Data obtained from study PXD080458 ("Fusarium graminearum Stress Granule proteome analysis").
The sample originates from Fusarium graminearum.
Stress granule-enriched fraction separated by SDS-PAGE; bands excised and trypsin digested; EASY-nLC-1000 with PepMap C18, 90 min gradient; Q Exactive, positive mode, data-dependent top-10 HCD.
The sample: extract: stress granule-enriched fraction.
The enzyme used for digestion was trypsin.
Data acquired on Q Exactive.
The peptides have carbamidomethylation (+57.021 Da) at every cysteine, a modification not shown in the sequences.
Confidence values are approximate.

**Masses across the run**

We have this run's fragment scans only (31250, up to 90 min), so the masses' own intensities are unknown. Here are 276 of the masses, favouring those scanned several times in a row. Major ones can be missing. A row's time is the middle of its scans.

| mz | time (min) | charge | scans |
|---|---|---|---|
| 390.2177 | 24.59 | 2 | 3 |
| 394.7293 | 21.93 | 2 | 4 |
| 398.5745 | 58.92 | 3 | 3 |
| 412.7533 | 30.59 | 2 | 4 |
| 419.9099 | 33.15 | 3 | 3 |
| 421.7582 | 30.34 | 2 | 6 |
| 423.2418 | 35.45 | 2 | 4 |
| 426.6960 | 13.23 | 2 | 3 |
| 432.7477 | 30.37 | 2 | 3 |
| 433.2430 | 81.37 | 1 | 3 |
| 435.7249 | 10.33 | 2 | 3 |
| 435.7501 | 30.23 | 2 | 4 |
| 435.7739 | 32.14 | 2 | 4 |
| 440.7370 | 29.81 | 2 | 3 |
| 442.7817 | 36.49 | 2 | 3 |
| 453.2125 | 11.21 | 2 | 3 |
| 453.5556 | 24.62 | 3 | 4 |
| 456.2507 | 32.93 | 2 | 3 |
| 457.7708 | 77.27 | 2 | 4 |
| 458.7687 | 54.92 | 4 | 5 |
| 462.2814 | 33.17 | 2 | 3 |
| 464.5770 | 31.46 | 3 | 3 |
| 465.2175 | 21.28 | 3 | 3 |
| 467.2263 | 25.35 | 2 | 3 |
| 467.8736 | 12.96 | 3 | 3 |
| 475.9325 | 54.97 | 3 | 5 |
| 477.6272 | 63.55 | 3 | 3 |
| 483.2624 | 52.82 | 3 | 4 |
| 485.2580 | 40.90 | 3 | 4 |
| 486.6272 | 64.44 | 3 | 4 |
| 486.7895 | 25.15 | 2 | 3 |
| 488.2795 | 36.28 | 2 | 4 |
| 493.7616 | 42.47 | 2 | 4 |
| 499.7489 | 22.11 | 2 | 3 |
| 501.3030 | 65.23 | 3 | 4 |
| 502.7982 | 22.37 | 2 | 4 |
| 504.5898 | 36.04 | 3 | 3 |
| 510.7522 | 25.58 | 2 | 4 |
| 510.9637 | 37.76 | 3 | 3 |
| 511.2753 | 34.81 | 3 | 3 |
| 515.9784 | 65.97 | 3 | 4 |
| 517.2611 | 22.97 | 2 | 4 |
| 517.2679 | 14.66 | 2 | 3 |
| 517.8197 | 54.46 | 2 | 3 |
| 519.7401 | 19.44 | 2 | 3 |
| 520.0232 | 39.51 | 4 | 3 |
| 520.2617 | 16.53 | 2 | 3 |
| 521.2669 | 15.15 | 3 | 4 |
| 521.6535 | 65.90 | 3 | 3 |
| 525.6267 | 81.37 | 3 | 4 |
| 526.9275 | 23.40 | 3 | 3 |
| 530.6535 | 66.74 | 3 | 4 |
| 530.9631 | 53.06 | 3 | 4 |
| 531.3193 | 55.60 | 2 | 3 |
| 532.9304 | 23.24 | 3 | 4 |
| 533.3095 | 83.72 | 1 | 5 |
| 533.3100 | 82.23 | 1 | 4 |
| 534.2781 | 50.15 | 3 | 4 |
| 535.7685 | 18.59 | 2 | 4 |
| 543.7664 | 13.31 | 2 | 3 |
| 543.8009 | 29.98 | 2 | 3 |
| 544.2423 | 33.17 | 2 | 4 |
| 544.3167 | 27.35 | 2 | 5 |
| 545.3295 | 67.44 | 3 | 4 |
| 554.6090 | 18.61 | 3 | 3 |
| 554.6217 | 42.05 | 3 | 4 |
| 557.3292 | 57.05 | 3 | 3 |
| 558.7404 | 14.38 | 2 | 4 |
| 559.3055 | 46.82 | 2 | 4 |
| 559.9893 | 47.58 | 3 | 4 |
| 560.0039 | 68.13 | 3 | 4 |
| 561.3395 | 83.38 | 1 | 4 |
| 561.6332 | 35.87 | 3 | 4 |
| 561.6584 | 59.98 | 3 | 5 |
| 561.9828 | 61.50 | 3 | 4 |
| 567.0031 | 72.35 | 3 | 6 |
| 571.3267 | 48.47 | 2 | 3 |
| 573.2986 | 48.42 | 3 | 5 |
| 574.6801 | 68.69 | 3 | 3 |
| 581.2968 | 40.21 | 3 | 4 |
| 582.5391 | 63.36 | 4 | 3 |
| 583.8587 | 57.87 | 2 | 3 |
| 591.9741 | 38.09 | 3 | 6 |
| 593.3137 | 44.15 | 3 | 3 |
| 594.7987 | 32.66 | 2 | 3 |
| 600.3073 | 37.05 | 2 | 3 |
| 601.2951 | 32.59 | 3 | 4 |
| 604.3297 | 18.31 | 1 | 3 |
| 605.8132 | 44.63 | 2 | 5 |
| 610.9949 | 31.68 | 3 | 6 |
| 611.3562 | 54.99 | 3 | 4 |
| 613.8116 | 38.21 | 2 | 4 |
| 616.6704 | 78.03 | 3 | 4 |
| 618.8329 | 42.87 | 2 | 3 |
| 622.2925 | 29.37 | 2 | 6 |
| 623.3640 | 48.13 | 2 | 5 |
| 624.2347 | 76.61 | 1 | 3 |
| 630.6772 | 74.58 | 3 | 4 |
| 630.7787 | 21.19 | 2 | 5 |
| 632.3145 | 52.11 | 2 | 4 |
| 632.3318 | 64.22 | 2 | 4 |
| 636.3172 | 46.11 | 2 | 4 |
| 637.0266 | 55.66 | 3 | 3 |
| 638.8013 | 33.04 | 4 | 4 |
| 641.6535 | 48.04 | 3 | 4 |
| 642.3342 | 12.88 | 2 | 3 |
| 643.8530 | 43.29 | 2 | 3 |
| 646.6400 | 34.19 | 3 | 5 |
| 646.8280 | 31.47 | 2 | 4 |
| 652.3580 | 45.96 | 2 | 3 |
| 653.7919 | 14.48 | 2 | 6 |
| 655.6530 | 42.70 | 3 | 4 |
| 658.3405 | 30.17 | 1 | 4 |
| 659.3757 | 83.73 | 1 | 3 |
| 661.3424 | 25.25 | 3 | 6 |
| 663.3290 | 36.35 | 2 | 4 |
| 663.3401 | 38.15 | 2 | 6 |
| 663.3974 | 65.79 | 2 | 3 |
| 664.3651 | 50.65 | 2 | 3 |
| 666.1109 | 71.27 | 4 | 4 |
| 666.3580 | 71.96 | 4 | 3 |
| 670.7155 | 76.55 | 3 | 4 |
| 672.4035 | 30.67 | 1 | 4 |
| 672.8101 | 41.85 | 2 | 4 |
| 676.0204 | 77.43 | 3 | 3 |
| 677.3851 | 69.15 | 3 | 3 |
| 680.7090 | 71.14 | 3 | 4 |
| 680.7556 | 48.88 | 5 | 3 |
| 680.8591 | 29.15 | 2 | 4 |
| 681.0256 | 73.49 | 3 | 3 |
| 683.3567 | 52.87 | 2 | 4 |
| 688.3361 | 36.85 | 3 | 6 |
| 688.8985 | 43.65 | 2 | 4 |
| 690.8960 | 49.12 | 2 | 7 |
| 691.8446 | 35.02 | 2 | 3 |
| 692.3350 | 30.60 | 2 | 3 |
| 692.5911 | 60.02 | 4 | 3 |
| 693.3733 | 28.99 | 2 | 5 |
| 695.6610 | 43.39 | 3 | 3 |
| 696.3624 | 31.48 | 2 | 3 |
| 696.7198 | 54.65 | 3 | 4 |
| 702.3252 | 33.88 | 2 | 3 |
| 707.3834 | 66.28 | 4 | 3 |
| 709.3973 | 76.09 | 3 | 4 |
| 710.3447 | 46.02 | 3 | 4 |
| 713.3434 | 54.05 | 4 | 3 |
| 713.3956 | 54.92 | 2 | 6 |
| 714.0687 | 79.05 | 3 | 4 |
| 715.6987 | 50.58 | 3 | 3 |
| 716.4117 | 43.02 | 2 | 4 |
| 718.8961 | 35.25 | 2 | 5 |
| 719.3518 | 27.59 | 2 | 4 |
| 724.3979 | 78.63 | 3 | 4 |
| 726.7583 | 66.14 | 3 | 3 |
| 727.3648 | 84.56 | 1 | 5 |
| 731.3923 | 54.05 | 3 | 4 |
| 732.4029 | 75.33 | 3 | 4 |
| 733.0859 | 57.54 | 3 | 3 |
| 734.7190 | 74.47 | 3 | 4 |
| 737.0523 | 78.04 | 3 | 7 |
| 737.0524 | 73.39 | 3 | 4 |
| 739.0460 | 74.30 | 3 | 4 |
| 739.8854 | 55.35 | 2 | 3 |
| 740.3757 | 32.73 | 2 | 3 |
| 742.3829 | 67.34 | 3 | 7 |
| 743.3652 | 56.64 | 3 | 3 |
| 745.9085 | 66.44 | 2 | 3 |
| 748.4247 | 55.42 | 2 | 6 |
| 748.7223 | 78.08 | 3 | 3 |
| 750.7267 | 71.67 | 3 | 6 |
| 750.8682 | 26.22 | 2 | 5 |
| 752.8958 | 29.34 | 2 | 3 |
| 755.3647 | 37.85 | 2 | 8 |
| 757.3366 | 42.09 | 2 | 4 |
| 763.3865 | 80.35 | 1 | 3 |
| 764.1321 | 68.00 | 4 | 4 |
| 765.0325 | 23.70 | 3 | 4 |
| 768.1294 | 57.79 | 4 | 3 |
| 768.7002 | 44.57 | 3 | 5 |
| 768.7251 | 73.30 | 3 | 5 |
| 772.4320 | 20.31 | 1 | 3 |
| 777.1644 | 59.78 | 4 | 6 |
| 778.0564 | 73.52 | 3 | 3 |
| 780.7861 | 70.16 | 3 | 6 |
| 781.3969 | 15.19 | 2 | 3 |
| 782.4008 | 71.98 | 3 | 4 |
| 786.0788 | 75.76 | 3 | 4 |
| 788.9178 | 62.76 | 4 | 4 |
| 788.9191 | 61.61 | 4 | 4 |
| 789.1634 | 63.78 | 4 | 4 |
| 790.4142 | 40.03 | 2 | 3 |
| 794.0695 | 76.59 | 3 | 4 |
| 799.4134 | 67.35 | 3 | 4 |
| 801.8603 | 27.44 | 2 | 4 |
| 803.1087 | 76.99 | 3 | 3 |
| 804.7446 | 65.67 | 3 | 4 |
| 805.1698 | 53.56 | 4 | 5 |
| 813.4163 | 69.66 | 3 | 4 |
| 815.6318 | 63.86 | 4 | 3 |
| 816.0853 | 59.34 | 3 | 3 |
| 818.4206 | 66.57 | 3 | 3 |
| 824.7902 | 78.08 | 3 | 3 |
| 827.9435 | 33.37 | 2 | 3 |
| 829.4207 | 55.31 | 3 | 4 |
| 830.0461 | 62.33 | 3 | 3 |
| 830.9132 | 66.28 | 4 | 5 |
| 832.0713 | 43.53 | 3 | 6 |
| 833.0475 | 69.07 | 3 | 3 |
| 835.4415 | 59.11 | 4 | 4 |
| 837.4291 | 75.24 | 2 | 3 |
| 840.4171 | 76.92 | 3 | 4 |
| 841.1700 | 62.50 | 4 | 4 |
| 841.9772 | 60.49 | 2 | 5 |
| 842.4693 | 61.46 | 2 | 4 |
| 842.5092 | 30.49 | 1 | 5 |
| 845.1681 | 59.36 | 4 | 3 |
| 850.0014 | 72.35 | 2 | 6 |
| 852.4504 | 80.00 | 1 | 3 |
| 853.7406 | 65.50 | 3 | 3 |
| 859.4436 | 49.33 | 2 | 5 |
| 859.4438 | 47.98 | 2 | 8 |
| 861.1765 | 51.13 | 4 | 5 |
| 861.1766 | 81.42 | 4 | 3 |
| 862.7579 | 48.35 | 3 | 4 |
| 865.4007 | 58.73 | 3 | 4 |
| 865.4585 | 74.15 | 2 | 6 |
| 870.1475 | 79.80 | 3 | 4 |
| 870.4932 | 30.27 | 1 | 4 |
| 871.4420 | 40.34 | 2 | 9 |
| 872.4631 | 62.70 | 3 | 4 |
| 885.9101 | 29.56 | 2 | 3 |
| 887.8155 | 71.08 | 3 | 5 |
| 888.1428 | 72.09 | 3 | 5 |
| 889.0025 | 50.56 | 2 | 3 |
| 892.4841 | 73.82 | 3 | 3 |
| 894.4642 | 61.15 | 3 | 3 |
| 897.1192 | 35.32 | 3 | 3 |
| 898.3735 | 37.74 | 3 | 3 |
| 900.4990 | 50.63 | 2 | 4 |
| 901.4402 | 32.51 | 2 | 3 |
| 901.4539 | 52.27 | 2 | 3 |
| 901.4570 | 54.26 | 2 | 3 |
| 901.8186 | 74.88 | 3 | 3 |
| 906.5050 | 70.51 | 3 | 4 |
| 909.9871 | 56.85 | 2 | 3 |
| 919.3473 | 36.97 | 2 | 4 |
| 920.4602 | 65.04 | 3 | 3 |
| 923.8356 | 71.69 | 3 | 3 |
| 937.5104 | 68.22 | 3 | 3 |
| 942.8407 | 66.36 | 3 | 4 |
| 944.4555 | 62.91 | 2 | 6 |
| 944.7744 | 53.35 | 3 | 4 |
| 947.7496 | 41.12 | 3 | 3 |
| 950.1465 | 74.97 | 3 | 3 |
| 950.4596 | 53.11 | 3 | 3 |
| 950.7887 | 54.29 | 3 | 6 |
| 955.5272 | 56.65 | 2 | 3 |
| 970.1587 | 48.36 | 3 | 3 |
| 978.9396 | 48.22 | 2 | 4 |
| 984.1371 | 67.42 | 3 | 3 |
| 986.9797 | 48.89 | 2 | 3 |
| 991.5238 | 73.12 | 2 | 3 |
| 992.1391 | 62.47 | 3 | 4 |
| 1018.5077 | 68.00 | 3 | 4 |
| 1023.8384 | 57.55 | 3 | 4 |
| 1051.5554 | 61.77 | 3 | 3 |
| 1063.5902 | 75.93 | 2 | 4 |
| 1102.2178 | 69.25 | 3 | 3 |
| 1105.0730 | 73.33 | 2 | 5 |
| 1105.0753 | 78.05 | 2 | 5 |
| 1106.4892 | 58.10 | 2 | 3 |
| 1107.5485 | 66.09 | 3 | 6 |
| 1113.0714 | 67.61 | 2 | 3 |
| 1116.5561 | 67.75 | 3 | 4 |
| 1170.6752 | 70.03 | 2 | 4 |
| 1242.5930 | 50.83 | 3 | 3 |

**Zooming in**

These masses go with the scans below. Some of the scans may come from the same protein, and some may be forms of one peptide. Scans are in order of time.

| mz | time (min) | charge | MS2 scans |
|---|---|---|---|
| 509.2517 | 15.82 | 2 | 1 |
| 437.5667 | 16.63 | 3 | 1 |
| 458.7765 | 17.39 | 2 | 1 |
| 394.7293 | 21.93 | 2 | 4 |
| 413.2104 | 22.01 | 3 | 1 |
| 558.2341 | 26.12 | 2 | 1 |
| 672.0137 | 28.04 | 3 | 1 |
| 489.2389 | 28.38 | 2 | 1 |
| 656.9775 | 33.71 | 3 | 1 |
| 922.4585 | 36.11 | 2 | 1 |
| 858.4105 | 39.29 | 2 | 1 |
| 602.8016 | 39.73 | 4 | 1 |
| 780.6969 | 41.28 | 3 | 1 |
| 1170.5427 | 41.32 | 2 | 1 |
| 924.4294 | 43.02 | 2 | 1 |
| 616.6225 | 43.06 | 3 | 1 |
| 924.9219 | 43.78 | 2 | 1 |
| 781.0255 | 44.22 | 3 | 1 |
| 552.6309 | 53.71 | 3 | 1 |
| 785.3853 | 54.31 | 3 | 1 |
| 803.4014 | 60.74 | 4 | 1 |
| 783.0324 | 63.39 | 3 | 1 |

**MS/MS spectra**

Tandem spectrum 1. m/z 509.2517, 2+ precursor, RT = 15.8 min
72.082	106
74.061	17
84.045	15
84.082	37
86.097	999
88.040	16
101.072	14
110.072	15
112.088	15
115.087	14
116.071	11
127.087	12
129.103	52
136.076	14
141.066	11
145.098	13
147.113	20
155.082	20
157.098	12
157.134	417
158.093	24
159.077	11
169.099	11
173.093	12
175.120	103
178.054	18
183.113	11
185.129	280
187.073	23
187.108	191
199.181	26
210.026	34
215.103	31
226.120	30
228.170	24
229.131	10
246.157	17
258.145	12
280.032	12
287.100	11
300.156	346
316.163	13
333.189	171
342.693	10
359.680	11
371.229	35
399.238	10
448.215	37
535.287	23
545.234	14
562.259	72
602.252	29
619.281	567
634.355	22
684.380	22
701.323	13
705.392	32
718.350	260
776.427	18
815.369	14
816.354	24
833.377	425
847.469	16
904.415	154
Call: LADVGNDSAR
Estimated probability: 99%
Annotated peaks: 86.097 (L/I immonium), 619.281 (y6), 833.377 (y8), 157.134 (a2), 300.156 (b3), 185.129 (b2), 718.350 (y7), 187.108 (int(DV-28)), 333.189 (y3), 904.415 (y9), 72.082 (V immonium), 175.120 (y1), 562.259 (y5), 129.103 (int(VG-28)), 448.215 (y4), 215.103 (int(DV)), 602.252 (y6-17), 816.354 (y8-17), 158.093 (y1-17), 187.073 (int(AD)), 246.157 (y2), 88.040 (D immonium), 112.088 (R-17 immonium), 815.369 (y8-18), 545.234 (y5-17), 701.323 (y7-17), 316.163 (y3-17), 157.098 (int(VG)), 141.066 (int(SA-18)), 159.077 (int(SA)), 359.680 (y7^2), 287.100 (int(GND)), 229.131 (y2-17)

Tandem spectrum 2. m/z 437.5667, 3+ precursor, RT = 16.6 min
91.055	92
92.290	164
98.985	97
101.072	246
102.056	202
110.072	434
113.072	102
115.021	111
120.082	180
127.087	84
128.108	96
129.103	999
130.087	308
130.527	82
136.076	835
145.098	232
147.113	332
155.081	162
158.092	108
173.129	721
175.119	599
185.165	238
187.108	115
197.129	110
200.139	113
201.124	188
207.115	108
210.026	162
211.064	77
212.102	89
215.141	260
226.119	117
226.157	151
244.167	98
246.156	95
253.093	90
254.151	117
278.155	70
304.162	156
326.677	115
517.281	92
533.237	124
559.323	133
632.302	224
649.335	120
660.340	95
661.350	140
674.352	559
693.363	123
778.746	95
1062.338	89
Call: unidentified

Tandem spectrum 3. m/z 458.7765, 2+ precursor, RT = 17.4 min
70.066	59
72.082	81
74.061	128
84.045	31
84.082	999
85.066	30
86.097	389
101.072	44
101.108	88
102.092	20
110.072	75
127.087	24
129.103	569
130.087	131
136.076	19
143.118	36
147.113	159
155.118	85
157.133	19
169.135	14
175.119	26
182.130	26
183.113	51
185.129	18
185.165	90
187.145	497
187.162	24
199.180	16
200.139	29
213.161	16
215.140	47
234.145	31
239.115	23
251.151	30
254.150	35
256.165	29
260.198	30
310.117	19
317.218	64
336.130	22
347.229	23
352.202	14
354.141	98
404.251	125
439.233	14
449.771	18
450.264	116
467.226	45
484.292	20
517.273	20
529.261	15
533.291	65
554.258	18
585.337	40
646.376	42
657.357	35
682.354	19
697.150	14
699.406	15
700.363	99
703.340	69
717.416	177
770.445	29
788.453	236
Call: KAALESGLK
Estimated probability: 99%
Annotated peaks: 84.082 (K-17 immonium), 129.103 (y1-18), 86.097 (L/I immonium), 788.453 (y8), 717.416 (y7), 147.113 (y1), 130.087 (y1-17), 404.251 (y4), 450.264 (precursor-17^2), 101.108 (a1), 533.291 (y5), 317.218 (y3), 183.113 (b2-17), 646.376 (y6), 657.357 (b7), 254.150 (b3-17), 84.045 (E-18 immonium), 260.198 (y2), 200.139 (b2), 770.445 (b8), 256.165 (int(AAL)), 182.130 (b2-18), 449.771 (precursor-18^2), 699.406 (y7-18)
Likely co-fragmented peptide: TLDTHLSK, 2+, precursor 457.75. Ions: 215.140 (b2), 234.145 (y2), 347.229 (y3), 484.292 (y4), 585.337 (y5), 700.363 (y6)

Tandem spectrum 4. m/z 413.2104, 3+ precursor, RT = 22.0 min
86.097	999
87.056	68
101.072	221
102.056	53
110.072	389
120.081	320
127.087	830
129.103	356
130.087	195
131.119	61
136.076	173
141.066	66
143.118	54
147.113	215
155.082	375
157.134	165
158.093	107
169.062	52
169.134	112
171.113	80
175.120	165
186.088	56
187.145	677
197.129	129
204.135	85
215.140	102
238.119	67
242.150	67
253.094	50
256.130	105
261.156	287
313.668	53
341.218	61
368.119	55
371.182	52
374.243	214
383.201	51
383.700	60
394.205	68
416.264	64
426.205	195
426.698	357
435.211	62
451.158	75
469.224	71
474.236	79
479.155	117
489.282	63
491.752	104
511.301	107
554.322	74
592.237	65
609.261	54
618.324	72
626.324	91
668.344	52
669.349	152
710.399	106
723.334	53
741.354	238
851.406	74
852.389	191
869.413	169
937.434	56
Call: GPTLQDDHLGGK
Estimated probability: 99%
Annotated peaks: 86.097 (L/I immonium), 127.087 (a2), 187.145 (int(TL-28)), 110.072 (H immonium), 155.082 (b2), 426.698 (y8-17^2), 129.103 (y1-18), 261.156 (y3), 741.354 (y7), 101.072 (Q immonium), 147.113 (y1), 374.243 (y4), 426.205 (y8-18^2), 130.087 (y1-17), 852.389 (y8-17), 869.413 (y8), 197.129 (int(TL-18)), 511.301 (y5), 256.130 (b3), 491.752 (y9^2), 215.140 (int(TL)), 626.324 (y6), 204.135 (y2), 171.113 (int(LG)), 851.406 (y8-18), 394.205 (y11^3), 238.119 (b3-18), 242.150 (int(LQ)), 435.211 (y8^2), 368.119 (int(DDH)), 143.118 (int(LG-28)), 313.668 (y6^2), 371.182 (y7^2), 253.094 (int(DH))

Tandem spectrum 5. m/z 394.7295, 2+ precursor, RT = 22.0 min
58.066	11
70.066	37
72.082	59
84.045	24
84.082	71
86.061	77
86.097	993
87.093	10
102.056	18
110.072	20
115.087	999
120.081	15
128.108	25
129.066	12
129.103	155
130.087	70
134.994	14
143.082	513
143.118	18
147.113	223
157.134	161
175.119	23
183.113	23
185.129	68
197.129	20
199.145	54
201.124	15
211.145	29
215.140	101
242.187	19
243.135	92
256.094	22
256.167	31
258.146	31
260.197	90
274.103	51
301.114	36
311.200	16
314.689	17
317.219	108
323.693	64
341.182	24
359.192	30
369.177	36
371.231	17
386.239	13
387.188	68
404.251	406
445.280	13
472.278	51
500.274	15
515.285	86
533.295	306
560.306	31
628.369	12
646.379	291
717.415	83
Against scan 3, this peptide measures about 128.09 Da lighter. Recurring here: scan 3's y1, y2, y3, y4, y5, y6 and y7.
Call: AALESGLK
Estimated probability: 99%
Annotated peaks: 115.087 (a2), 86.097 (L/I immonium), 143.082 (b2), 404.251 (y4), 533.295 (y5), 646.379 (y6), 147.113 (y1), 157.134 (int(AL-28)), 129.103 (y1-18), 317.219 (y3), 215.140 (int(LE-28)), 243.135 (int(LE)), 260.197 (y2), 515.285 (y5-18), 717.415 (y7), 84.082 (K-17 immonium), 130.087 (y1-17), 387.188 (int(LESG)), 185.129 (int(AL)), 323.693 (y6^2), 274.103 (int(ESG)), 256.167 (b3), 258.146 (y5-18^2), 84.045 (E-18 immonium), 256.094 (int(ESG-18)), 242.187 (y2-18), 102.056 (E immonium), 314.689 (y6-18^2), 386.239 (y4-18), 628.369 (y6-18)

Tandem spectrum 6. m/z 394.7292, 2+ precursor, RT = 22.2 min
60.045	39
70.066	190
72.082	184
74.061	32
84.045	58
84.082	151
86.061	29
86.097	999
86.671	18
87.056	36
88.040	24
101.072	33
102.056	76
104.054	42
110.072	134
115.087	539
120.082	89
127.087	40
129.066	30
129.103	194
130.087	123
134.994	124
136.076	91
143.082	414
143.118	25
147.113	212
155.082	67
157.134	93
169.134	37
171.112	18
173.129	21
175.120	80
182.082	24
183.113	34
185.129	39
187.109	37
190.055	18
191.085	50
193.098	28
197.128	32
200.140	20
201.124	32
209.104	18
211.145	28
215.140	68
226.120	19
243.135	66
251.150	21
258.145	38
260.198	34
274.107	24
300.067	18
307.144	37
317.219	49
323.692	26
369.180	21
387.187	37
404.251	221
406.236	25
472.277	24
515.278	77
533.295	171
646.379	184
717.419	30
The same precursor as scan 5 and at about the same time. Shared peaks include scan 5's y1, y2, y3, y4, y5, y6, y6^2 and y7.
Call: AALESGLK
Estimated probability: 99%
Annotated peaks: 86.097 (L/I immonium), 115.087 (a2), 143.082 (b2), 404.251 (y4), 147.113 (y1), 129.103 (y1-18), 646.379 (y6), 533.295 (y5), 84.082 (K-17 immonium), 130.087 (y1-17), 157.134 (int(AL-28)), 102.056 (E immonium), 215.140 (int(LE-28)), 243.135 (int(LE)), 84.045 (E-18 immonium), 317.219 (y3), 60.045 (S immonium), 185.129 (int(AL)), 258.145 (y5-18^2), 387.187 (int(LESG)), 260.198 (y2), 717.419 (y7), 323.692 (y6^2), 143.118 (int(GL-28)), 274.107 (int(ESG)), 171.112 (int(GL))

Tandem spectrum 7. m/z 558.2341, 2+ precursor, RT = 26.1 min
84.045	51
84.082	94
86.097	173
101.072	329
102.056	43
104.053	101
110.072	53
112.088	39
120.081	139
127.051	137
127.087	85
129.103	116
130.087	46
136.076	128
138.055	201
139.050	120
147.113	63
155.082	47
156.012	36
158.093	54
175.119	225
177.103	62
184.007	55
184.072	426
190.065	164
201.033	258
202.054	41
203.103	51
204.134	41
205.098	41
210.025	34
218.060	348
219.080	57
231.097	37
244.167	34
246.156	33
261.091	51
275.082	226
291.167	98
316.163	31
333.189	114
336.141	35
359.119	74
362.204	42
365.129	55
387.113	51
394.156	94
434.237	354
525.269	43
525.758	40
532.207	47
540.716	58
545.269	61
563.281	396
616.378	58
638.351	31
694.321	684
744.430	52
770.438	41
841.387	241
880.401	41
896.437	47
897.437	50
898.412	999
Call: GCGFMETSAR
Estimated probability: 99%
Annotated peaks: 898.412 (y8), 694.321 (y6), 563.281 (y5), 434.237 (y4), 218.060 (b2), 841.387 (y7), 275.082 (b3), 175.119 (y1), 190.065 (a2), 120.081 (F immonium), 333.189 (y3), 104.053 (M immonium), 177.103 (int(GF-28)), 545.269 (y5-18), 365.129 (int(CGF)), 158.093 (y1-17), 261.091 (int(ME)), 203.103 (int(ET-28)), 84.045 (E-18 immonium), 102.056 (E immonium), 205.098 (int(GF)), 880.401 (y8-18), 112.088 (R-17 immonium), 231.097 (int(ET)), 336.141 (int(GFM)), 246.156 (y2), 316.163 (y3-17)

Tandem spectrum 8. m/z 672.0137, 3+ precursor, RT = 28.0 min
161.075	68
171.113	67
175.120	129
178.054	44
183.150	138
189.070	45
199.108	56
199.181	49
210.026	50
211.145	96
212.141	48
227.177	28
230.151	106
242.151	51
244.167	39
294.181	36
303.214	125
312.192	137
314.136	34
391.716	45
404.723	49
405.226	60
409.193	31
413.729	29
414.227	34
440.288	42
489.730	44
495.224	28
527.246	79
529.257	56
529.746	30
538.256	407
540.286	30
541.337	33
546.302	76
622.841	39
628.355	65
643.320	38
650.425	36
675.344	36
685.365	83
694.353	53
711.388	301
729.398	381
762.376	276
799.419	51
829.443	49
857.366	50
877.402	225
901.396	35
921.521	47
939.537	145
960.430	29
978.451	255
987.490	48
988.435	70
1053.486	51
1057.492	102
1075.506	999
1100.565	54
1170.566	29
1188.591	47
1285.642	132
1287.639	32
Call: GMTKPLTPLPTDSENEKR
Estimated probability: 99%
Annotated peaks: 1075.506 (y9), 538.256 (y9^2), 729.398 (b7), 711.388 (b7-18), 762.376 (y6), 978.451 (y8), 877.402 (y7), 939.537 (b9), 183.150 (int(PL-28)), 312.192 (int(PLT)), 1285.642 (y11), 175.120 (y1), 303.214 (y2), 230.151 (int(TK)), 1057.492 (y9-18), 211.145 (int(PL)), 546.302 (y4), 161.075 (a2), 171.113 (int(TP-28)), 628.355 (b6), 199.108 (int(TP)), 404.723 (b8-18^2), 212.141 (int(TK-18)), 921.521 (b9-18), 1188.591 (y10), 189.070 (b2), 489.730 (y8^2), 440.288 (int(TKPL)), 643.320 (y11^2), 675.344 (y5), 294.181 (int(PLT-18)), 314.136 (int(PTD)), 529.746 (y9-17^2), 413.729 (b8^2)

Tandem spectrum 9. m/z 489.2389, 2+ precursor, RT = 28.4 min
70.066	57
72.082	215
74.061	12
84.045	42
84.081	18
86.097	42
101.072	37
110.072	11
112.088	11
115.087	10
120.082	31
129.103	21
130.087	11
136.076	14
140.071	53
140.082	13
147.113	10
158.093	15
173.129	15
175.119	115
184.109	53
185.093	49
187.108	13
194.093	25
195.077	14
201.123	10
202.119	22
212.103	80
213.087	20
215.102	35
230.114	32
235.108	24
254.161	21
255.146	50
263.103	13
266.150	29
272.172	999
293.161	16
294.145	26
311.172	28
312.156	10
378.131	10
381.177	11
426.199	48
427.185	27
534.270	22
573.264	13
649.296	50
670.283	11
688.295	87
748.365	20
Call: QTVDFDPR
Estimated probability: 99%
Annotated peaks: 272.172 (y2), 72.082 (V immonium), 175.119 (y1), 688.295 (b6-18), 212.103 (b2-18), 70.066 (P immonium), 649.296 (y5), 255.146 (y2-17), 426.199 (b4-18), 84.045 (Q-17 immonium), 101.072 (a1), 215.102 (int(VD)), 230.114 (b2), 120.082 (F immonium), 311.172 (b3-18), 427.185 (b4-17), 235.108 (int(DF-28)), 534.270 (y4), 202.119 (a2), 254.161 (y2-18), 213.087 (b2-17), 748.365 (y6), 158.093 (y1-17), 173.129 (int(TV-28)), 263.103 (int(DF)), 187.108 (int(VD-28)), 573.264 (b5-18), 74.061 (T immonium), 112.088 (R-17 immonium), 201.123 (int(TV)), 378.131 (int(DFD)), 312.156 (b3-17)

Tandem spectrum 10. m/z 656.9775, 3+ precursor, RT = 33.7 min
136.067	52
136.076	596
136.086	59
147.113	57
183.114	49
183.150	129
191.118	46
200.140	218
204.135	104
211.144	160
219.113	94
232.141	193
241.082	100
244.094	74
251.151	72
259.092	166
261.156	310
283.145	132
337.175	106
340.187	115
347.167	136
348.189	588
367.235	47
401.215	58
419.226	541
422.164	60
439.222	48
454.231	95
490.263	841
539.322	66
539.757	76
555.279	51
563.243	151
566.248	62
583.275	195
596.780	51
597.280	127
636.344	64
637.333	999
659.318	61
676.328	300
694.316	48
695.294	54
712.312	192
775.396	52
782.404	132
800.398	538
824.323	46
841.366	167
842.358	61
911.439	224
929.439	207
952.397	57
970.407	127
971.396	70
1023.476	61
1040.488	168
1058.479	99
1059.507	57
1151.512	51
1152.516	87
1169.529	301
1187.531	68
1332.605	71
Call: AKPLENEEEEYFAASGGK
Estimated probability: 99%
Annotated peaks: 637.333 (y7), 490.263 (y6), 136.076 (Y immonium), 348.189 (y4), 419.226 (y5), 800.398 (y8), 261.156 (y3), 1169.529 (b10), 911.439 (b8), 200.140 (b2), 929.439 (y9), 583.275 (int(PLENE)), 712.312 (int(PLENEE)), 1040.488 (b9), 259.092 (int(EE)), 211.144 (int(PL)), 782.404 (b7), 183.150 (int(PL-28)), 340.187 (int(PLE)), 204.135 (y2), 241.082 (int(EE-18)), 1058.479 (y10), 454.231 (int(PLEN)), 219.113 (int(FA)), 1152.516 (b10-17), 244.094 (int(EN)), 1332.605 (b11), 1187.531 (y11), 539.322 (b5), 636.344 (b6-17), 1023.476 (b9-17), 401.215 (y5-18), 147.113 (y1), 1151.512 (b10-18), 183.114 (b2-17), 191.118 (int(FA-28))

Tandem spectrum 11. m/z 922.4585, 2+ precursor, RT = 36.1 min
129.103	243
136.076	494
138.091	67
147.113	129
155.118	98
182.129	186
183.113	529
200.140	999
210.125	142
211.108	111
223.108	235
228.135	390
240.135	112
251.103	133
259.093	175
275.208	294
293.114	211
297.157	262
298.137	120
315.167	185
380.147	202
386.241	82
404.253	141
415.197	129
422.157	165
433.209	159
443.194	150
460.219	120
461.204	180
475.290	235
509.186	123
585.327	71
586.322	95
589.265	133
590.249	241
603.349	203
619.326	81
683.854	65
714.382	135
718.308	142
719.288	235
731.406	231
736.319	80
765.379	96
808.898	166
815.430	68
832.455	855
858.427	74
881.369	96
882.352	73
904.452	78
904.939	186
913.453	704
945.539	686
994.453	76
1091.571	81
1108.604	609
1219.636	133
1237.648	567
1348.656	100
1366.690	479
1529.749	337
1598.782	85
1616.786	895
Call: QVSYEEYLTQQAEKK
Estimated probability: 99%
Annotated peaks: 200.140 (a2), 1616.786 (y13), 832.455 (y7), 913.453 (precursor-18^2), 945.539 (y8), 1108.604 (y9), 1237.648 (y10), 136.076 (Y immonium), 1366.690 (y11), 228.135 (b2), 1529.749 (y12), 275.208 (y2), 297.157 (b3-18), 129.103 (y1-18), 590.249 (b5-17), 223.108 (int(SY-28)), 475.290 (y4), 719.288 (b6-17), 731.406 (y6), 293.114 (int(YE)), 603.349 (y5), 380.147 (int(SYE)), 315.167 (b3), 461.204 (b4-17), 259.093 (int(EE)), 808.898 (y13^2), 422.157 (int(YEE)), 718.308 (b6-18), 210.125 (b2-18), 404.253 (y3), 714.382 (y6-17), 251.103 (int(SY)), 589.265 (b5-18), 1219.636 (y10-18), 147.113 (y1), 509.186 (int(SYEE)), 298.137 (b3-17), 460.219 (b4-18), 211.108 (b2-17), 765.379 (y12^2), 881.369 (b7-18), 586.322 (y5-17), 1598.782 (y13-18), 386.241 (y3-18), 619.326 (y10^2), 1091.571 (y9-17), 736.319 (b6), 994.453 (b8-18), 858.427 (y14^2), 882.352 (b7-17), 815.430 (y7-17), 683.854 (y11^2)

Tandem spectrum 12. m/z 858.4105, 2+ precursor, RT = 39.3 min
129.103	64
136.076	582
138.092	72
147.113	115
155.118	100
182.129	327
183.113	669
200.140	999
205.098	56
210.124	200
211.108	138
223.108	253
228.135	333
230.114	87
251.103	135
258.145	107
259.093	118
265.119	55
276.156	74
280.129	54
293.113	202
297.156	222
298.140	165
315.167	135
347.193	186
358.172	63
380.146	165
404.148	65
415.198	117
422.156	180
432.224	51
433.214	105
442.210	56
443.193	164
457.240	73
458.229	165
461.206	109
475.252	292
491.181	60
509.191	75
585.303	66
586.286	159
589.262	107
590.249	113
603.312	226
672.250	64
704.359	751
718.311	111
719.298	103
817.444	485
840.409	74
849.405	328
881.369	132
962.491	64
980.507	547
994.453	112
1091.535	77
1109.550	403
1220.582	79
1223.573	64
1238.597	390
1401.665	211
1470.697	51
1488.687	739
Against scan 11, this peptide measures about 128.10 Da lighter. Recurring here: scan 11's b2, b3 and y1. Moved by the same mass: scan 11's y3 to 276.156 (y2 here), y4 to 347.193 (y3 here), y5 to 475.252 (y4 here), y6 to 603.312 (y5 here), y7 to 704.359 (y6 here).
Call: QVSYEEYLTQQAEK
Estimated probability: 99%
Annotated peaks: 200.140 (a2), 704.359 (y6), 1488.687 (y12), 136.076 (Y immonium), 980.507 (y8), 817.444 (y7), 1109.550 (y9), 1238.597 (y10), 228.135 (b2), 849.405 (precursor-18^2), 475.252 (y4), 223.108 (int(SY-28)), 603.312 (y5), 297.156 (b3-18), 1401.665 (y11), 293.113 (int(YE)), 210.124 (b2-18), 347.193 (y3), 422.156 (int(YEE)), 458.229 (y4-17), 380.146 (int(SYE)), 298.140 (b3-17), 586.286 (y5-17), 211.108 (b2-17), 315.167 (b3), 251.103 (int(SY)), 881.369 (b7-18), 259.093 (int(EE)), 147.113 (y1), 590.249 (b5-17), 994.453 (b8-18), 718.311 (b6-18), 461.206 (b4-17), 258.145 (y2-18), 589.262 (b5-18), 230.114 (int(TQ)), 1220.582 (y10-18), 1091.535 (y9-18), 509.191 (int(SYEE)), 276.156 (y2), 457.240 (y4-18), 585.303 (y5-18), 404.148 (int(YEE-18)), 129.103 (y1-18), 962.491 (y8-18), 358.172 (int(TQQ)), 265.119 (int(YE-28))

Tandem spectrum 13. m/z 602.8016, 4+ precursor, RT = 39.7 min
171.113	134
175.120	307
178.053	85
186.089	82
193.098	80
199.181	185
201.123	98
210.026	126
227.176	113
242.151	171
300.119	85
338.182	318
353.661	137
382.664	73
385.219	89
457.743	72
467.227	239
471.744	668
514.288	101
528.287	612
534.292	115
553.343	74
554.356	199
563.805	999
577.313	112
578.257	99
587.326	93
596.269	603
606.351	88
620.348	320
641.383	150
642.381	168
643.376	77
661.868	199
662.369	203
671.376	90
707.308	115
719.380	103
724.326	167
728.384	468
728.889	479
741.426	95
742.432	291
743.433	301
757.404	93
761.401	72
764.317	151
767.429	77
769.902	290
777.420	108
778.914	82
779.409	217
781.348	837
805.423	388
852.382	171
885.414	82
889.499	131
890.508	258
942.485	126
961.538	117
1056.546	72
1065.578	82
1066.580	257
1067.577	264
Call: RIDGVTYHLALTDTAGQEEYR
Estimated probability: 99%
Annotated peaks: 563.805 (b10^2), 781.348 (y6), 471.744 (b8^2), 528.287 (b9^2), 596.269 (y4), 728.889 (b13^2+i), 728.384 (b13^2), 805.423 (b7), 620.348 (b11^2), 338.182 (y2), 175.120 (y1), 769.902 (b14-18^2), 467.227 (y3), 662.369 (b12-18^2+i), 661.868 (b12-18^2), 852.382 (y7), 724.326 (y5), 764.317 (y6-17), 353.661 (y5-18^2), 942.485 (b8), 707.308 (y5-17), 719.380 (b13-18^2), 578.257 (y4-18), 201.123 (int(VT)), 385.219 (b3), 778.914 (b14^2), 186.089 (int(GQ)), 382.664 (y6-17^2)

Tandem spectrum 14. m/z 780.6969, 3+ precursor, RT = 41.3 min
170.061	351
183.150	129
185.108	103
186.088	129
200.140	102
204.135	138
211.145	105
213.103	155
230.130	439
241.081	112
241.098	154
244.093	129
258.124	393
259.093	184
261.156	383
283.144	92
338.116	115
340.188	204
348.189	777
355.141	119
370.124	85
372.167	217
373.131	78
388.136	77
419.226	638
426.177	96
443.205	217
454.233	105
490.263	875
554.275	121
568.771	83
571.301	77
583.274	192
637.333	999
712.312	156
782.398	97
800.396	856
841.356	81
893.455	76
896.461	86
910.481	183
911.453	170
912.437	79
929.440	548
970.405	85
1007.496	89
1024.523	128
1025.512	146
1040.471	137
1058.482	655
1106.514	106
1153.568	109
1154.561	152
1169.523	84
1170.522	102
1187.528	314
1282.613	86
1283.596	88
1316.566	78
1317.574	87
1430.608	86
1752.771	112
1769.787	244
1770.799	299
Relative to scan 10, the neutral mass is about 371.16 Da heavier. Shared peaks include that scan's y4, y5, y6, y7, y8, y9, y10 and y11. Shifted by that mass: scan 10's b2 to 571.301 (b5 here), b5 to 910.481 (b8 here), b7 to 1153.568 (b10 here), b8 to 1282.613 (b11 here).
Call: WANAKPLENEEEEYFAASGGK
Estimated probability: 99%
Annotated peaks: 637.333 (y7), 490.263 (y6), 800.396 (y8), 348.189 (y4), 1058.482 (y10), 419.226 (y5), 929.440 (y9), 230.130 (a2), 258.124 (b2), 261.156 (y3), 1187.528 (y11), 1770.799 (y16+i), 1769.787 (y16), 443.205 (b4), 372.167 (b3), 340.188 (int(PLE)), 583.274 (int(PLENE)), 259.093 (int(EE)), 910.481 (b8), 712.312 (int(PLENEE)), 204.135 (y2), 1040.471 (b18^2), 183.150 (int(PL-28)), 244.093 (int(EN)), 186.088 (int(AN)), 1024.523 (b9), 554.275 (b5-17), 355.141 (b3-17), 241.081 (int(EE-18)), 1752.771 (y16-17), 1153.568 (b10), 454.233 (int(PLEN)), 211.145 (int(PL)), 1170.522 (y11-18+i), 200.140 (int(AK)), 426.177 (b4-17), 1007.496 (b9-17), 1317.574 (y12+i), 1430.608 (y13), 1282.613 (b11), 370.124 (int(EEE-18)), 1169.523 (y11-18), 568.771 (b10-17^2), 1316.566 (y12), 571.301 (b5), 388.136 (int(EEE)), 893.455 (b8-17)

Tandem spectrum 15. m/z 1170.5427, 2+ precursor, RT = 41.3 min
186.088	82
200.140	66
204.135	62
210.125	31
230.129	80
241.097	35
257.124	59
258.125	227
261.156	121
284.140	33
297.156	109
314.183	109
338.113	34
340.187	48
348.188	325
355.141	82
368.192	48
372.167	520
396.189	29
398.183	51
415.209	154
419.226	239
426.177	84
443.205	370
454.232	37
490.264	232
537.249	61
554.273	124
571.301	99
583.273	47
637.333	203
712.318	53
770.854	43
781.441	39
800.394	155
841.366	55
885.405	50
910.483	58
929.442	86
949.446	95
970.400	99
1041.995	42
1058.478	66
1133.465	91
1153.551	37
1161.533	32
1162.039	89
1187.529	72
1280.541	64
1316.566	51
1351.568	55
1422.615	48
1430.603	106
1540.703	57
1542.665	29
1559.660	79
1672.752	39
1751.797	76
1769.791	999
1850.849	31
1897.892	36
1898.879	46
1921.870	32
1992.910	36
Same neutral mass as scan 14, in a different charge state and at about the same time. The peaks in common include scan 14's y7, y8, y9, y10, y11, y12, y13 and y16.
Call: WANAKPLENEEEEYFAASGGK
Estimated probability: 99%
Annotated peaks: 1769.791 (y16), 372.167 (b3), 443.205 (b4), 348.188 (y4), 419.226 (y5), 490.264 (y6), 258.125 (b2), 637.333 (y7), 800.394 (y8), 415.209 (a4), 554.273 (b5-17), 261.156 (y3), 314.183 (int(NAK)), 1430.603 (y13), 571.301 (b5), 949.446 (y17^2), 1162.039 (precursor-17^2), 929.442 (y9), 426.177 (b4-17), 186.088 (int(AN)), 355.141 (b3-17), 230.129 (a2), 1559.660 (y14), 1751.797 (y16-18), 1187.529 (y11), 200.140 (int(AK)), 1058.478 (y10), 204.135 (y2), 257.124 (int(ANA)), 910.483 (b8), 1540.703 (b13), 712.318 (int(PLENEE)), 1316.566 (y12), 885.405 (y16^2), 340.187 (int(PLE)), 583.273 (int(PLENE)), 770.854 (b13^2), 1041.995 (y19^2), 1672.752 (y15), 781.441 (b7), 454.232 (int(PLEN)), 1992.910 (b17), 1897.892 (y17), 1921.870 (b16), 1161.533 (precursor-18^2), 1850.849 (b15)

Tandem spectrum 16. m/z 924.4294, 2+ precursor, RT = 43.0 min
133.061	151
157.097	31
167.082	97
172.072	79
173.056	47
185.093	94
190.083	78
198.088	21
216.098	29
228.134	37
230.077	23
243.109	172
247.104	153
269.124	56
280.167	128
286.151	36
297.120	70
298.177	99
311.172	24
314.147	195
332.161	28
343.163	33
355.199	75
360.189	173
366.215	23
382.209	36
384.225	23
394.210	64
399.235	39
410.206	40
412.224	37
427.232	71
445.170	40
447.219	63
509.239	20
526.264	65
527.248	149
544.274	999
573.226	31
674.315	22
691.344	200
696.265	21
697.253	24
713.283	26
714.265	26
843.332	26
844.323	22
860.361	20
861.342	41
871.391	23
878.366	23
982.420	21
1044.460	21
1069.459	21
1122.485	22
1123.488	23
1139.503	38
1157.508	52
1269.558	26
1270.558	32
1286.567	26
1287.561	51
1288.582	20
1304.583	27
Call: GNAAINTNDQSAFPSLGGN
Estimated probability: 99%
Annotated peaks: 544.274 (y6), 691.344 (y7), 314.147 (b4), 360.189 (y4), 243.109 (b3), 247.104 (y3), 133.061 (y1), 527.248 (y6-17), 280.167 (int(PSL-18)), 298.177 (int(PSL)), 167.082 (int(PS-18)), 185.093 (int(PS)), 172.072 (b2), 190.083 (y2), 355.199 (int(PSLG)), 427.232 (b5), 297.120 (b4-17), 526.264 (y6-18), 447.219 (y5), 1287.561 (b13-17), 173.056 (y2-17), 445.170 (int(NTND)), 410.206 (b5-17), 399.235 (a5), 1139.503 (b12-18), 228.134 (int(IN)), 286.151 (a4), 343.163 (y4-17), 157.097 (int(PS-28)), 216.098 (int(NT)), 332.161 (int(FPS)), 1304.583 (b13), 871.391 (b9), 230.077 (y3-17), 674.315 (y7-17), 198.088 (int(NT-18)), 982.420 (b10-17), 1069.459 (b11-17)

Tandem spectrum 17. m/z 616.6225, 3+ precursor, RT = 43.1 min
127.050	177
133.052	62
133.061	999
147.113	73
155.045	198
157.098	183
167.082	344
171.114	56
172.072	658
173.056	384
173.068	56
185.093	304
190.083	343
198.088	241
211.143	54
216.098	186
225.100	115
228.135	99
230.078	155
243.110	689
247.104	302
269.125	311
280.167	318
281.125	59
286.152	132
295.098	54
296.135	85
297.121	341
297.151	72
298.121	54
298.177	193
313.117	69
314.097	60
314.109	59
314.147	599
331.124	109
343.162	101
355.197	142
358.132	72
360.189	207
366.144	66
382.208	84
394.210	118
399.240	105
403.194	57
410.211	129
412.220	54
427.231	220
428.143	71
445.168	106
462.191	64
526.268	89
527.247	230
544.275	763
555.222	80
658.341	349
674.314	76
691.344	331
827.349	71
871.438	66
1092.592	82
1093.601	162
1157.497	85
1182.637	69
Same neutral mass as scan 16, in a different charge state and at about the same time. Shared peaks include that scan's b4, b5, y1, y2, y3, y4, y6 and y7.
Call: GNAAINTNDQSAFPSLGGN
Estimated probability: 99%
Annotated peaks: 133.061 (y1), 544.275 (y6), 243.110 (b3), 172.072 (b2), 314.147 (b4), 173.056 (y2-17), 167.082 (int(PS-18)), 190.083 (y2), 297.121 (b4-17), 691.344 (y7), 280.167 (int(PSL-18)), 185.093 (int(PS)), 247.104 (y3), 198.088 (int(NT-18)), 527.247 (y6-17), 427.231 (b5), 360.189 (y4), 155.045 (b2-17), 298.177 (int(PSL)), 216.098 (int(NT)), 157.098 (int(PS-28)), 230.078 (y3-17), 355.197 (int(PSLG)), 286.152 (a4), 225.100 (b3-18), 331.124 (int(TND)), 445.168 (int(NTND)), 343.162 (y4-17), 228.135 (int(IN)), 526.268 (y6-18), 296.135 (b4-18), 674.314 (y7-17), 313.117 (int(TND-18)), 171.114 (int(LG)), 412.220 (int(PSLGG))

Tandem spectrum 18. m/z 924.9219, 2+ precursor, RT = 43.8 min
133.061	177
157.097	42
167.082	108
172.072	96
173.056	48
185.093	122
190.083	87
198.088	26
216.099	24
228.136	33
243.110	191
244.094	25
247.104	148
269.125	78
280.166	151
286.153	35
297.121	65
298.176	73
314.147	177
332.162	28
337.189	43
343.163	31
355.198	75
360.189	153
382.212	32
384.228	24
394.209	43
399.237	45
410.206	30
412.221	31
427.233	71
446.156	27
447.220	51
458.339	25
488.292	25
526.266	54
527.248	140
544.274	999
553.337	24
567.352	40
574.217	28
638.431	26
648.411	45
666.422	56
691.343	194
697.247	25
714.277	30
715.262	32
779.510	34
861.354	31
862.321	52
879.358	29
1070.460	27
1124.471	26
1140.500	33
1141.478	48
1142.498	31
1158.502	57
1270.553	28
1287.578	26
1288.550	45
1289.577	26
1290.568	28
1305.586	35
Against scan 17, this peptide measures about 0.98 Da heavier. The peaks in common include that scan's b4, b5, y1, y2, y3, y4, y6 and y7.
Call: GNAAIN(+0.98)TNDQSAFPSLGGN
Estimated probability: 65%
Next best: GNAAINTN(+0.98)DQSAFPSLGGN (20%)
Annotated peaks, taking the likeliest candidate: 544.274 (y6), 691.343 (y7), 243.110 (b3), 314.147 (b4), 133.061 (y1), 360.189 (y4), 280.166 (int(PSL-18)), 247.104 (y3), 527.248 (y6-17), 185.093 (int(PS)), 167.082 (int(PS-18)), 172.072 (b2), 190.083 (y2), 355.198 (int(PSLG)), 298.176 (int(PSL)), 427.233 (b5), 297.121 (b4-17), 1158.502 (b12), 526.266 (y6-18), 447.220 (y5), 173.056 (y2-17), 1141.478 (b12-17), 399.237 (a5), 1288.550 (b13-17), 157.097 (int(PS-28)), 286.153 (a4), 1305.586 (b13), 228.136 (int(LGG)), 1140.500 (b12-18), 412.221 (int(PSLGG)), 343.163 (y4-17), 410.206 (b5-17), 332.162 (int(FPS)), 1290.568 (y13-17), 446.156 (int(N(+0.98)TND)), 1289.577 (y13-18), 198.088 (int(TN-18)), 244.094 (int(DQ)), 216.099 (int(TN))

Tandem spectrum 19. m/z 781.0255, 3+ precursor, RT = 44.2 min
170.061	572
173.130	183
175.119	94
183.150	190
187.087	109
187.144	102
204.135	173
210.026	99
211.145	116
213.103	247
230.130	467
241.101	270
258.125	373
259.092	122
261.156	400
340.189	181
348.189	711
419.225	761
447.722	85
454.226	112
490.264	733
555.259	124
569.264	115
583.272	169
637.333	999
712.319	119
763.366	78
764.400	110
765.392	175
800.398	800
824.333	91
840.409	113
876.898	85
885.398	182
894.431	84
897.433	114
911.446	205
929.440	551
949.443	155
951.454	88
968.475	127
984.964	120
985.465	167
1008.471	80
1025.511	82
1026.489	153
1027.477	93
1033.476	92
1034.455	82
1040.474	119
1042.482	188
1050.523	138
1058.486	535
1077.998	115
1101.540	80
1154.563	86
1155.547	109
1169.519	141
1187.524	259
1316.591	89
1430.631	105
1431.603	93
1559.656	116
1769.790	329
Against scan 15, the neutral mass is about 0.98 Da heavier. Recurring here: that scan's y8, y9, y10, y11, y14, y16, y16^2 and y17^2. Moved by the same mass, divided by the ion's charge: scan 15's y19^2 to 1042.482.
Call: WAN(+0.98)AKPLENEEEEYFAASGGK
Estimated probability: 98%
Annotated peaks: 637.333 (y7), 800.398 (y8), 419.225 (y5), 490.264 (y6), 348.189 (y4), 929.440 (y9), 1058.486 (y10), 230.130 (a2), 261.156 (y3), 258.125 (b2), 1769.790 (y16), 1187.524 (y11), 183.150 (int(PL-28)), 1042.482 (y19^2), 885.398 (y16^2), 340.189 (int(PLE)), 765.392 (b7-17), 204.135 (y2), 583.272 (int(PLENE)), 985.465 (y18^2+i), 949.443 (y17^2), 1169.519 (y11-18), 555.259 (b5-17), 259.092 (int(EE)), 984.964 (y18^2), 712.319 (int(PLENEE)), 1040.474 (y10-18), 211.145 (int(PL)), 1559.656 (y14), 1077.998 (y20^2), 569.264 (b10-17^2), 1033.476 (y19-18^2), 1154.563 (b10), 447.722 (b8-17^2), 894.431 (b8-17), 1025.511 (b9), 1008.471 (b9-17)

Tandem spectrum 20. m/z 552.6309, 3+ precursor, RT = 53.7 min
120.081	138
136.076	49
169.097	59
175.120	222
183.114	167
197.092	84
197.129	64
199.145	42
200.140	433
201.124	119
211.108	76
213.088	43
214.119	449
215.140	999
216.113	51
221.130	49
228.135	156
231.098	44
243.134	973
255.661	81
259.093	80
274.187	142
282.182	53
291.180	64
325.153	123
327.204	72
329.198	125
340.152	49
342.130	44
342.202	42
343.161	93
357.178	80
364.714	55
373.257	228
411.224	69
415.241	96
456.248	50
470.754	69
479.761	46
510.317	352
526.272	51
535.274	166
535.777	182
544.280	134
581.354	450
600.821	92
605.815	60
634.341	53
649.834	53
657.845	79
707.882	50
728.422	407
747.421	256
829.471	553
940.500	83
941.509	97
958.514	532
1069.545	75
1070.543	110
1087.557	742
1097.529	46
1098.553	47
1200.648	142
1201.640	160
Call: LEVNIEETFAHVVR
Estimated probability: 99%
Annotated peaks: 215.140 (a2), 243.134 (b2), 1087.557 (y9), 829.471 (y7), 958.514 (y8), 581.354 (y5), 214.119 (int(VN)), 200.140 (int(NI-28)), 728.422 (y6), 510.317 (y4), 373.257 (y3), 175.120 (y1), 535.777 (y9-18^2+i), 535.274 (y9-18^2), 228.135 (int(NI)), 274.187 (y2), 1200.648 (y10), 120.081 (F immonium), 544.280 (y9^2), 325.153 (int(EVN-18)), 941.509 (y8-18+i), 415.241 (y7^2), 343.161 (int(EVN)), 600.821 (y10^2), 940.500 (y8-18), 255.661 (y4^2), 259.093 (int(EE)), 357.178 (int(NIE)), 657.845 (y11^2), 1069.545 (y9-18), 327.204 (int(VNI)), 470.754 (y8-18^2), 291.180 (y5^2), 364.714 (y6^2), 456.248 (b4), 479.761 (y8^2), 231.098 (int(ET)), 213.088 (int(ET-18)), 199.145 (int(VV)), 342.202 (b3)

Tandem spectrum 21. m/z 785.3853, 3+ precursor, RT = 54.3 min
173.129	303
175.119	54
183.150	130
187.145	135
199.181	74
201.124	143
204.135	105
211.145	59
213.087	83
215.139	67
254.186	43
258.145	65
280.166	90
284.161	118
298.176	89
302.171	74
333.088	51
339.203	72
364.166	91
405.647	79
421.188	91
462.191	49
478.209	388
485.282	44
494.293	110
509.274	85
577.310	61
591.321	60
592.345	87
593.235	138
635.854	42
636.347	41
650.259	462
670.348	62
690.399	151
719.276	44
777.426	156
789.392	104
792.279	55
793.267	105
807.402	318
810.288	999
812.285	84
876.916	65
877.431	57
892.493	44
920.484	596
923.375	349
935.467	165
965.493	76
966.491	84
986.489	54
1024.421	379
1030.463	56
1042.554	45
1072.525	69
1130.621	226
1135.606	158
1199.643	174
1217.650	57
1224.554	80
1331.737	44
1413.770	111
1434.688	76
Call: (+42.01)-TSPIQTHIPISITICGDGGCGK
Estimated probability: 99%
Annotated peaks: 810.288 (y8), 920.484 (b8), 650.259 (y7), 478.209 (y5), 1024.421 (y10), 923.375 (y9), 807.402 (b7), 173.129 (int(IS-28)), 1130.621 (b10), 1199.643 (b11-18), 690.399 (int(PIQTHI)), 201.124 (int(IS)), 593.235 (y6), 187.145 (int(IT-28)), 183.150 (int(PI-28)), 284.161 (int(SIT-18)), 1413.770 (b13-18), 204.135 (y2), 793.267 (y8-17), 789.392 (b7-18), 364.166 (y3), 421.188 (y4), 280.166 (int(SPI-18)), 298.176 (int(SPI)), 509.274 (b9^2), 213.087 (b2-18), 405.647 (y8^2), 1434.688 (y14), 302.171 (int(SIT)), 339.203 (int(PIQ)), 215.139 (int(IT)), 670.348 (b6), 577.310 (int(PIQTH)), 211.145 (int(PI)), 1217.650 (b11), 792.279 (y8-18), 333.088 (int(CGD)), 462.191 (y9^2), 892.493 (a8)

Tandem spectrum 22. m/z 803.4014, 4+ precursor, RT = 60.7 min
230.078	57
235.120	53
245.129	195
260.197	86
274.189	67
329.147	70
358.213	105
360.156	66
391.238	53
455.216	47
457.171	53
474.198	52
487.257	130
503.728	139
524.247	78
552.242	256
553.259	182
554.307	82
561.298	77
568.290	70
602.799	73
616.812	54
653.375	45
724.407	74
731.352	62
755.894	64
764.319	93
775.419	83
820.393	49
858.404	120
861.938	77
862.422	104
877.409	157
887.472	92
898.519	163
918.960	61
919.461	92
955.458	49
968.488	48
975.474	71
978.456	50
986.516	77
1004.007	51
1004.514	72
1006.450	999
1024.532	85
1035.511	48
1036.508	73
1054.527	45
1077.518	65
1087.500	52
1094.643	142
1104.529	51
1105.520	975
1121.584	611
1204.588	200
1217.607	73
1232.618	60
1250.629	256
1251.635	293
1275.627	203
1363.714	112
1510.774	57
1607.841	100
Call: no reliable match

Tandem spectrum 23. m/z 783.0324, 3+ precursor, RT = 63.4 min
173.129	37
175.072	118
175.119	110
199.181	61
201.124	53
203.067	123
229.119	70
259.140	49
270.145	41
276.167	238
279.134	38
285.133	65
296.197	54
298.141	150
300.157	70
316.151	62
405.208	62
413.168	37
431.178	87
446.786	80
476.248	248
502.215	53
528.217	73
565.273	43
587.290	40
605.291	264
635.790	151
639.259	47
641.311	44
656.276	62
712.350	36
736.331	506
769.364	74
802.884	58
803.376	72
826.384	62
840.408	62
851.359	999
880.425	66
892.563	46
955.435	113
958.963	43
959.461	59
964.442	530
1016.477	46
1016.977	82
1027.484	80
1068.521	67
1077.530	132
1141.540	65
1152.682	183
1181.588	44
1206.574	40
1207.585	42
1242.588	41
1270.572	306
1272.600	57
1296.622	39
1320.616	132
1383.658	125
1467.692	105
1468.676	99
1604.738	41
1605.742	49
Call: DSLDALQHFNELIDMEAETR
Estimated probability: 99%
Annotated peaks: 851.359 (y7), 964.442 (y8), 736.331 (y6), 1270.572 (b11), 605.291 (y5), 476.248 (y4), 276.167 (y2), 635.790 (b11^2), 298.141 (b3-18), 1077.530 (y9), 1320.616 (y11), 1383.658 (b12), 203.067 (b2), 175.072 (a2), 175.119 (y1), 1467.692 (y12), 431.178 (b4), 1016.977 (y17^2+i), 1027.484 (b9), 300.157 (int(LDA)), 229.119 (int(LD)), 880.425 (b8), 1141.540 (b10), 285.133 (int(HF)), 316.151 (b3), 405.208 (y3), 959.461 (y16^2+i), 502.215 (b5), 201.124 (int(SL)), 259.140 (y2-17), 1605.742 (y13+i), 1016.477 (y17^2), 958.963 (y16^2), 1207.585 (y10+i), 1604.738 (y13), 1206.574 (y10), 173.129 (int(SL-28)), 413.168 (b4-18)

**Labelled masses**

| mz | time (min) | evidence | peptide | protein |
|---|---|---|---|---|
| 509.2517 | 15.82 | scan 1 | LADVGNDSAR | Uncharacterized protein (A0A2H3FL03) |
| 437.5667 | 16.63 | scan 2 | unknown | - |
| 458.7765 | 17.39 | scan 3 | KAALESGLK | Hyaluronan/mRNA-binding protein domain-containing protein (A0A4E9E6Y0) |
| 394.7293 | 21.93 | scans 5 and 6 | AALESGLK | Hyaluronan/mRNA-binding protein domain-containing protein (A0A4E9E6Y0) |
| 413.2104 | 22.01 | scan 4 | GPTLQDDHLGGK | Uncharacterized protein (A0A2H3FL03) |
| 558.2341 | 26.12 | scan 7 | GCGFMETSAR | Uncharacterized protein (A0A2H3FL03) |
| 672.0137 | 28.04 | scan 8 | GMTKPLTPLPTDSENEKR | Uncharacterized protein (A0A2H3FL03) |
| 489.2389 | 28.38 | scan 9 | QTVDFDPR | Hyaluronan/mRNA-binding protein domain-containing protein (A0A4E9E6Y0) |
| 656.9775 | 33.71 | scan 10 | AKPLENEEEEYFAASGGK | Hyaluronan/mRNA-binding protein domain-containing protein (A0A4E9E6Y0) |
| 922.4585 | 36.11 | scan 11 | QVSYEEYLTQQAEKK | Hyaluronan/mRNA-binding protein domain-containing protein (A0A4E9E6Y0) |
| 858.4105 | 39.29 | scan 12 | QVSYEEYLTQQAEK | Hyaluronan/mRNA-binding protein domain-containing protein (A0A4E9E6Y0) |
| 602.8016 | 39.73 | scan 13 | RIDGVTYHLALTDTAGQEEYR | Uncharacterized protein (A0A2H3FL03) |
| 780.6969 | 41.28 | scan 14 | WANAKPLENEEEEYFAASGGK | Hyaluronan/mRNA-binding protein domain-containing protein (A0A4E9E6Y0) |
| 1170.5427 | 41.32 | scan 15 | WANAKPLENEEEEYFAASGGK | Hyaluronan/mRNA-binding protein domain-containing protein (A0A4E9E6Y0) |
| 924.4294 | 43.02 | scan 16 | GNAAINTNDQSAFPSLGGN | Hyaluronan/mRNA-binding protein domain-containing protein (A0A4E9E6Y0) |
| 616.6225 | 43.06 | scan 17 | GNAAINTNDQSAFPSLGGN | Hyaluronan/mRNA-binding protein domain-containing protein (A0A4E9E6Y0) |
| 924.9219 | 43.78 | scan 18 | GNAAIN(+0.98)TNDQSAFPSLGGN (uncertain) | Hyaluronan/mRNA-binding protein domain-containing protein (A0A4E9E6Y0) |
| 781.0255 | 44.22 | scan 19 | WAN(+0.98)AKPLENEEEEYFAASGGK | Hyaluronan/mRNA-binding protein domain-containing protein (A0A4E9E6Y0) |
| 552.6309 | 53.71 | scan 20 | LEVNIEETFAHVVR | Uncharacterized protein (A0A2H3FL03) |
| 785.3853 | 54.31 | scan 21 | (+42.01)-TSPIQTHIPISITICGDGGCGK | Uncharacterized protein (A0A2H3FL03) |
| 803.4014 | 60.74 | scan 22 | unknown | - |
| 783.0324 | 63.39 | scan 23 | DSLDALQHFNELIDMEAETR | Uncharacterized protein (A0A2H3FL03) |

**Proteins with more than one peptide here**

- Scans 1, 4, 7, 8, 13, 20, 21 and 23: 8 peptides of Uncharacterized protein (FUG_LOCUS244960, A0A2H3FL03, Gibberella zeae). These scans cover residues 2-23, 52-72, 95-114, 169-192, 200-209, 214-231 and 237-248 of its 260 residues.
- Scans 3, 5, 6, 9, 10, 11, 12, 14, 15, 16, 17, 18 and 19: 8 peptides of Hyaluronan/mRNA-binding protein domain-containing protein (FUG_LOCUS103866, A0A4E9E6Y0, Gibberella zeae). These scans cover residues 176-198, 212-232, 243-250 and 298-316 of its 316 residues.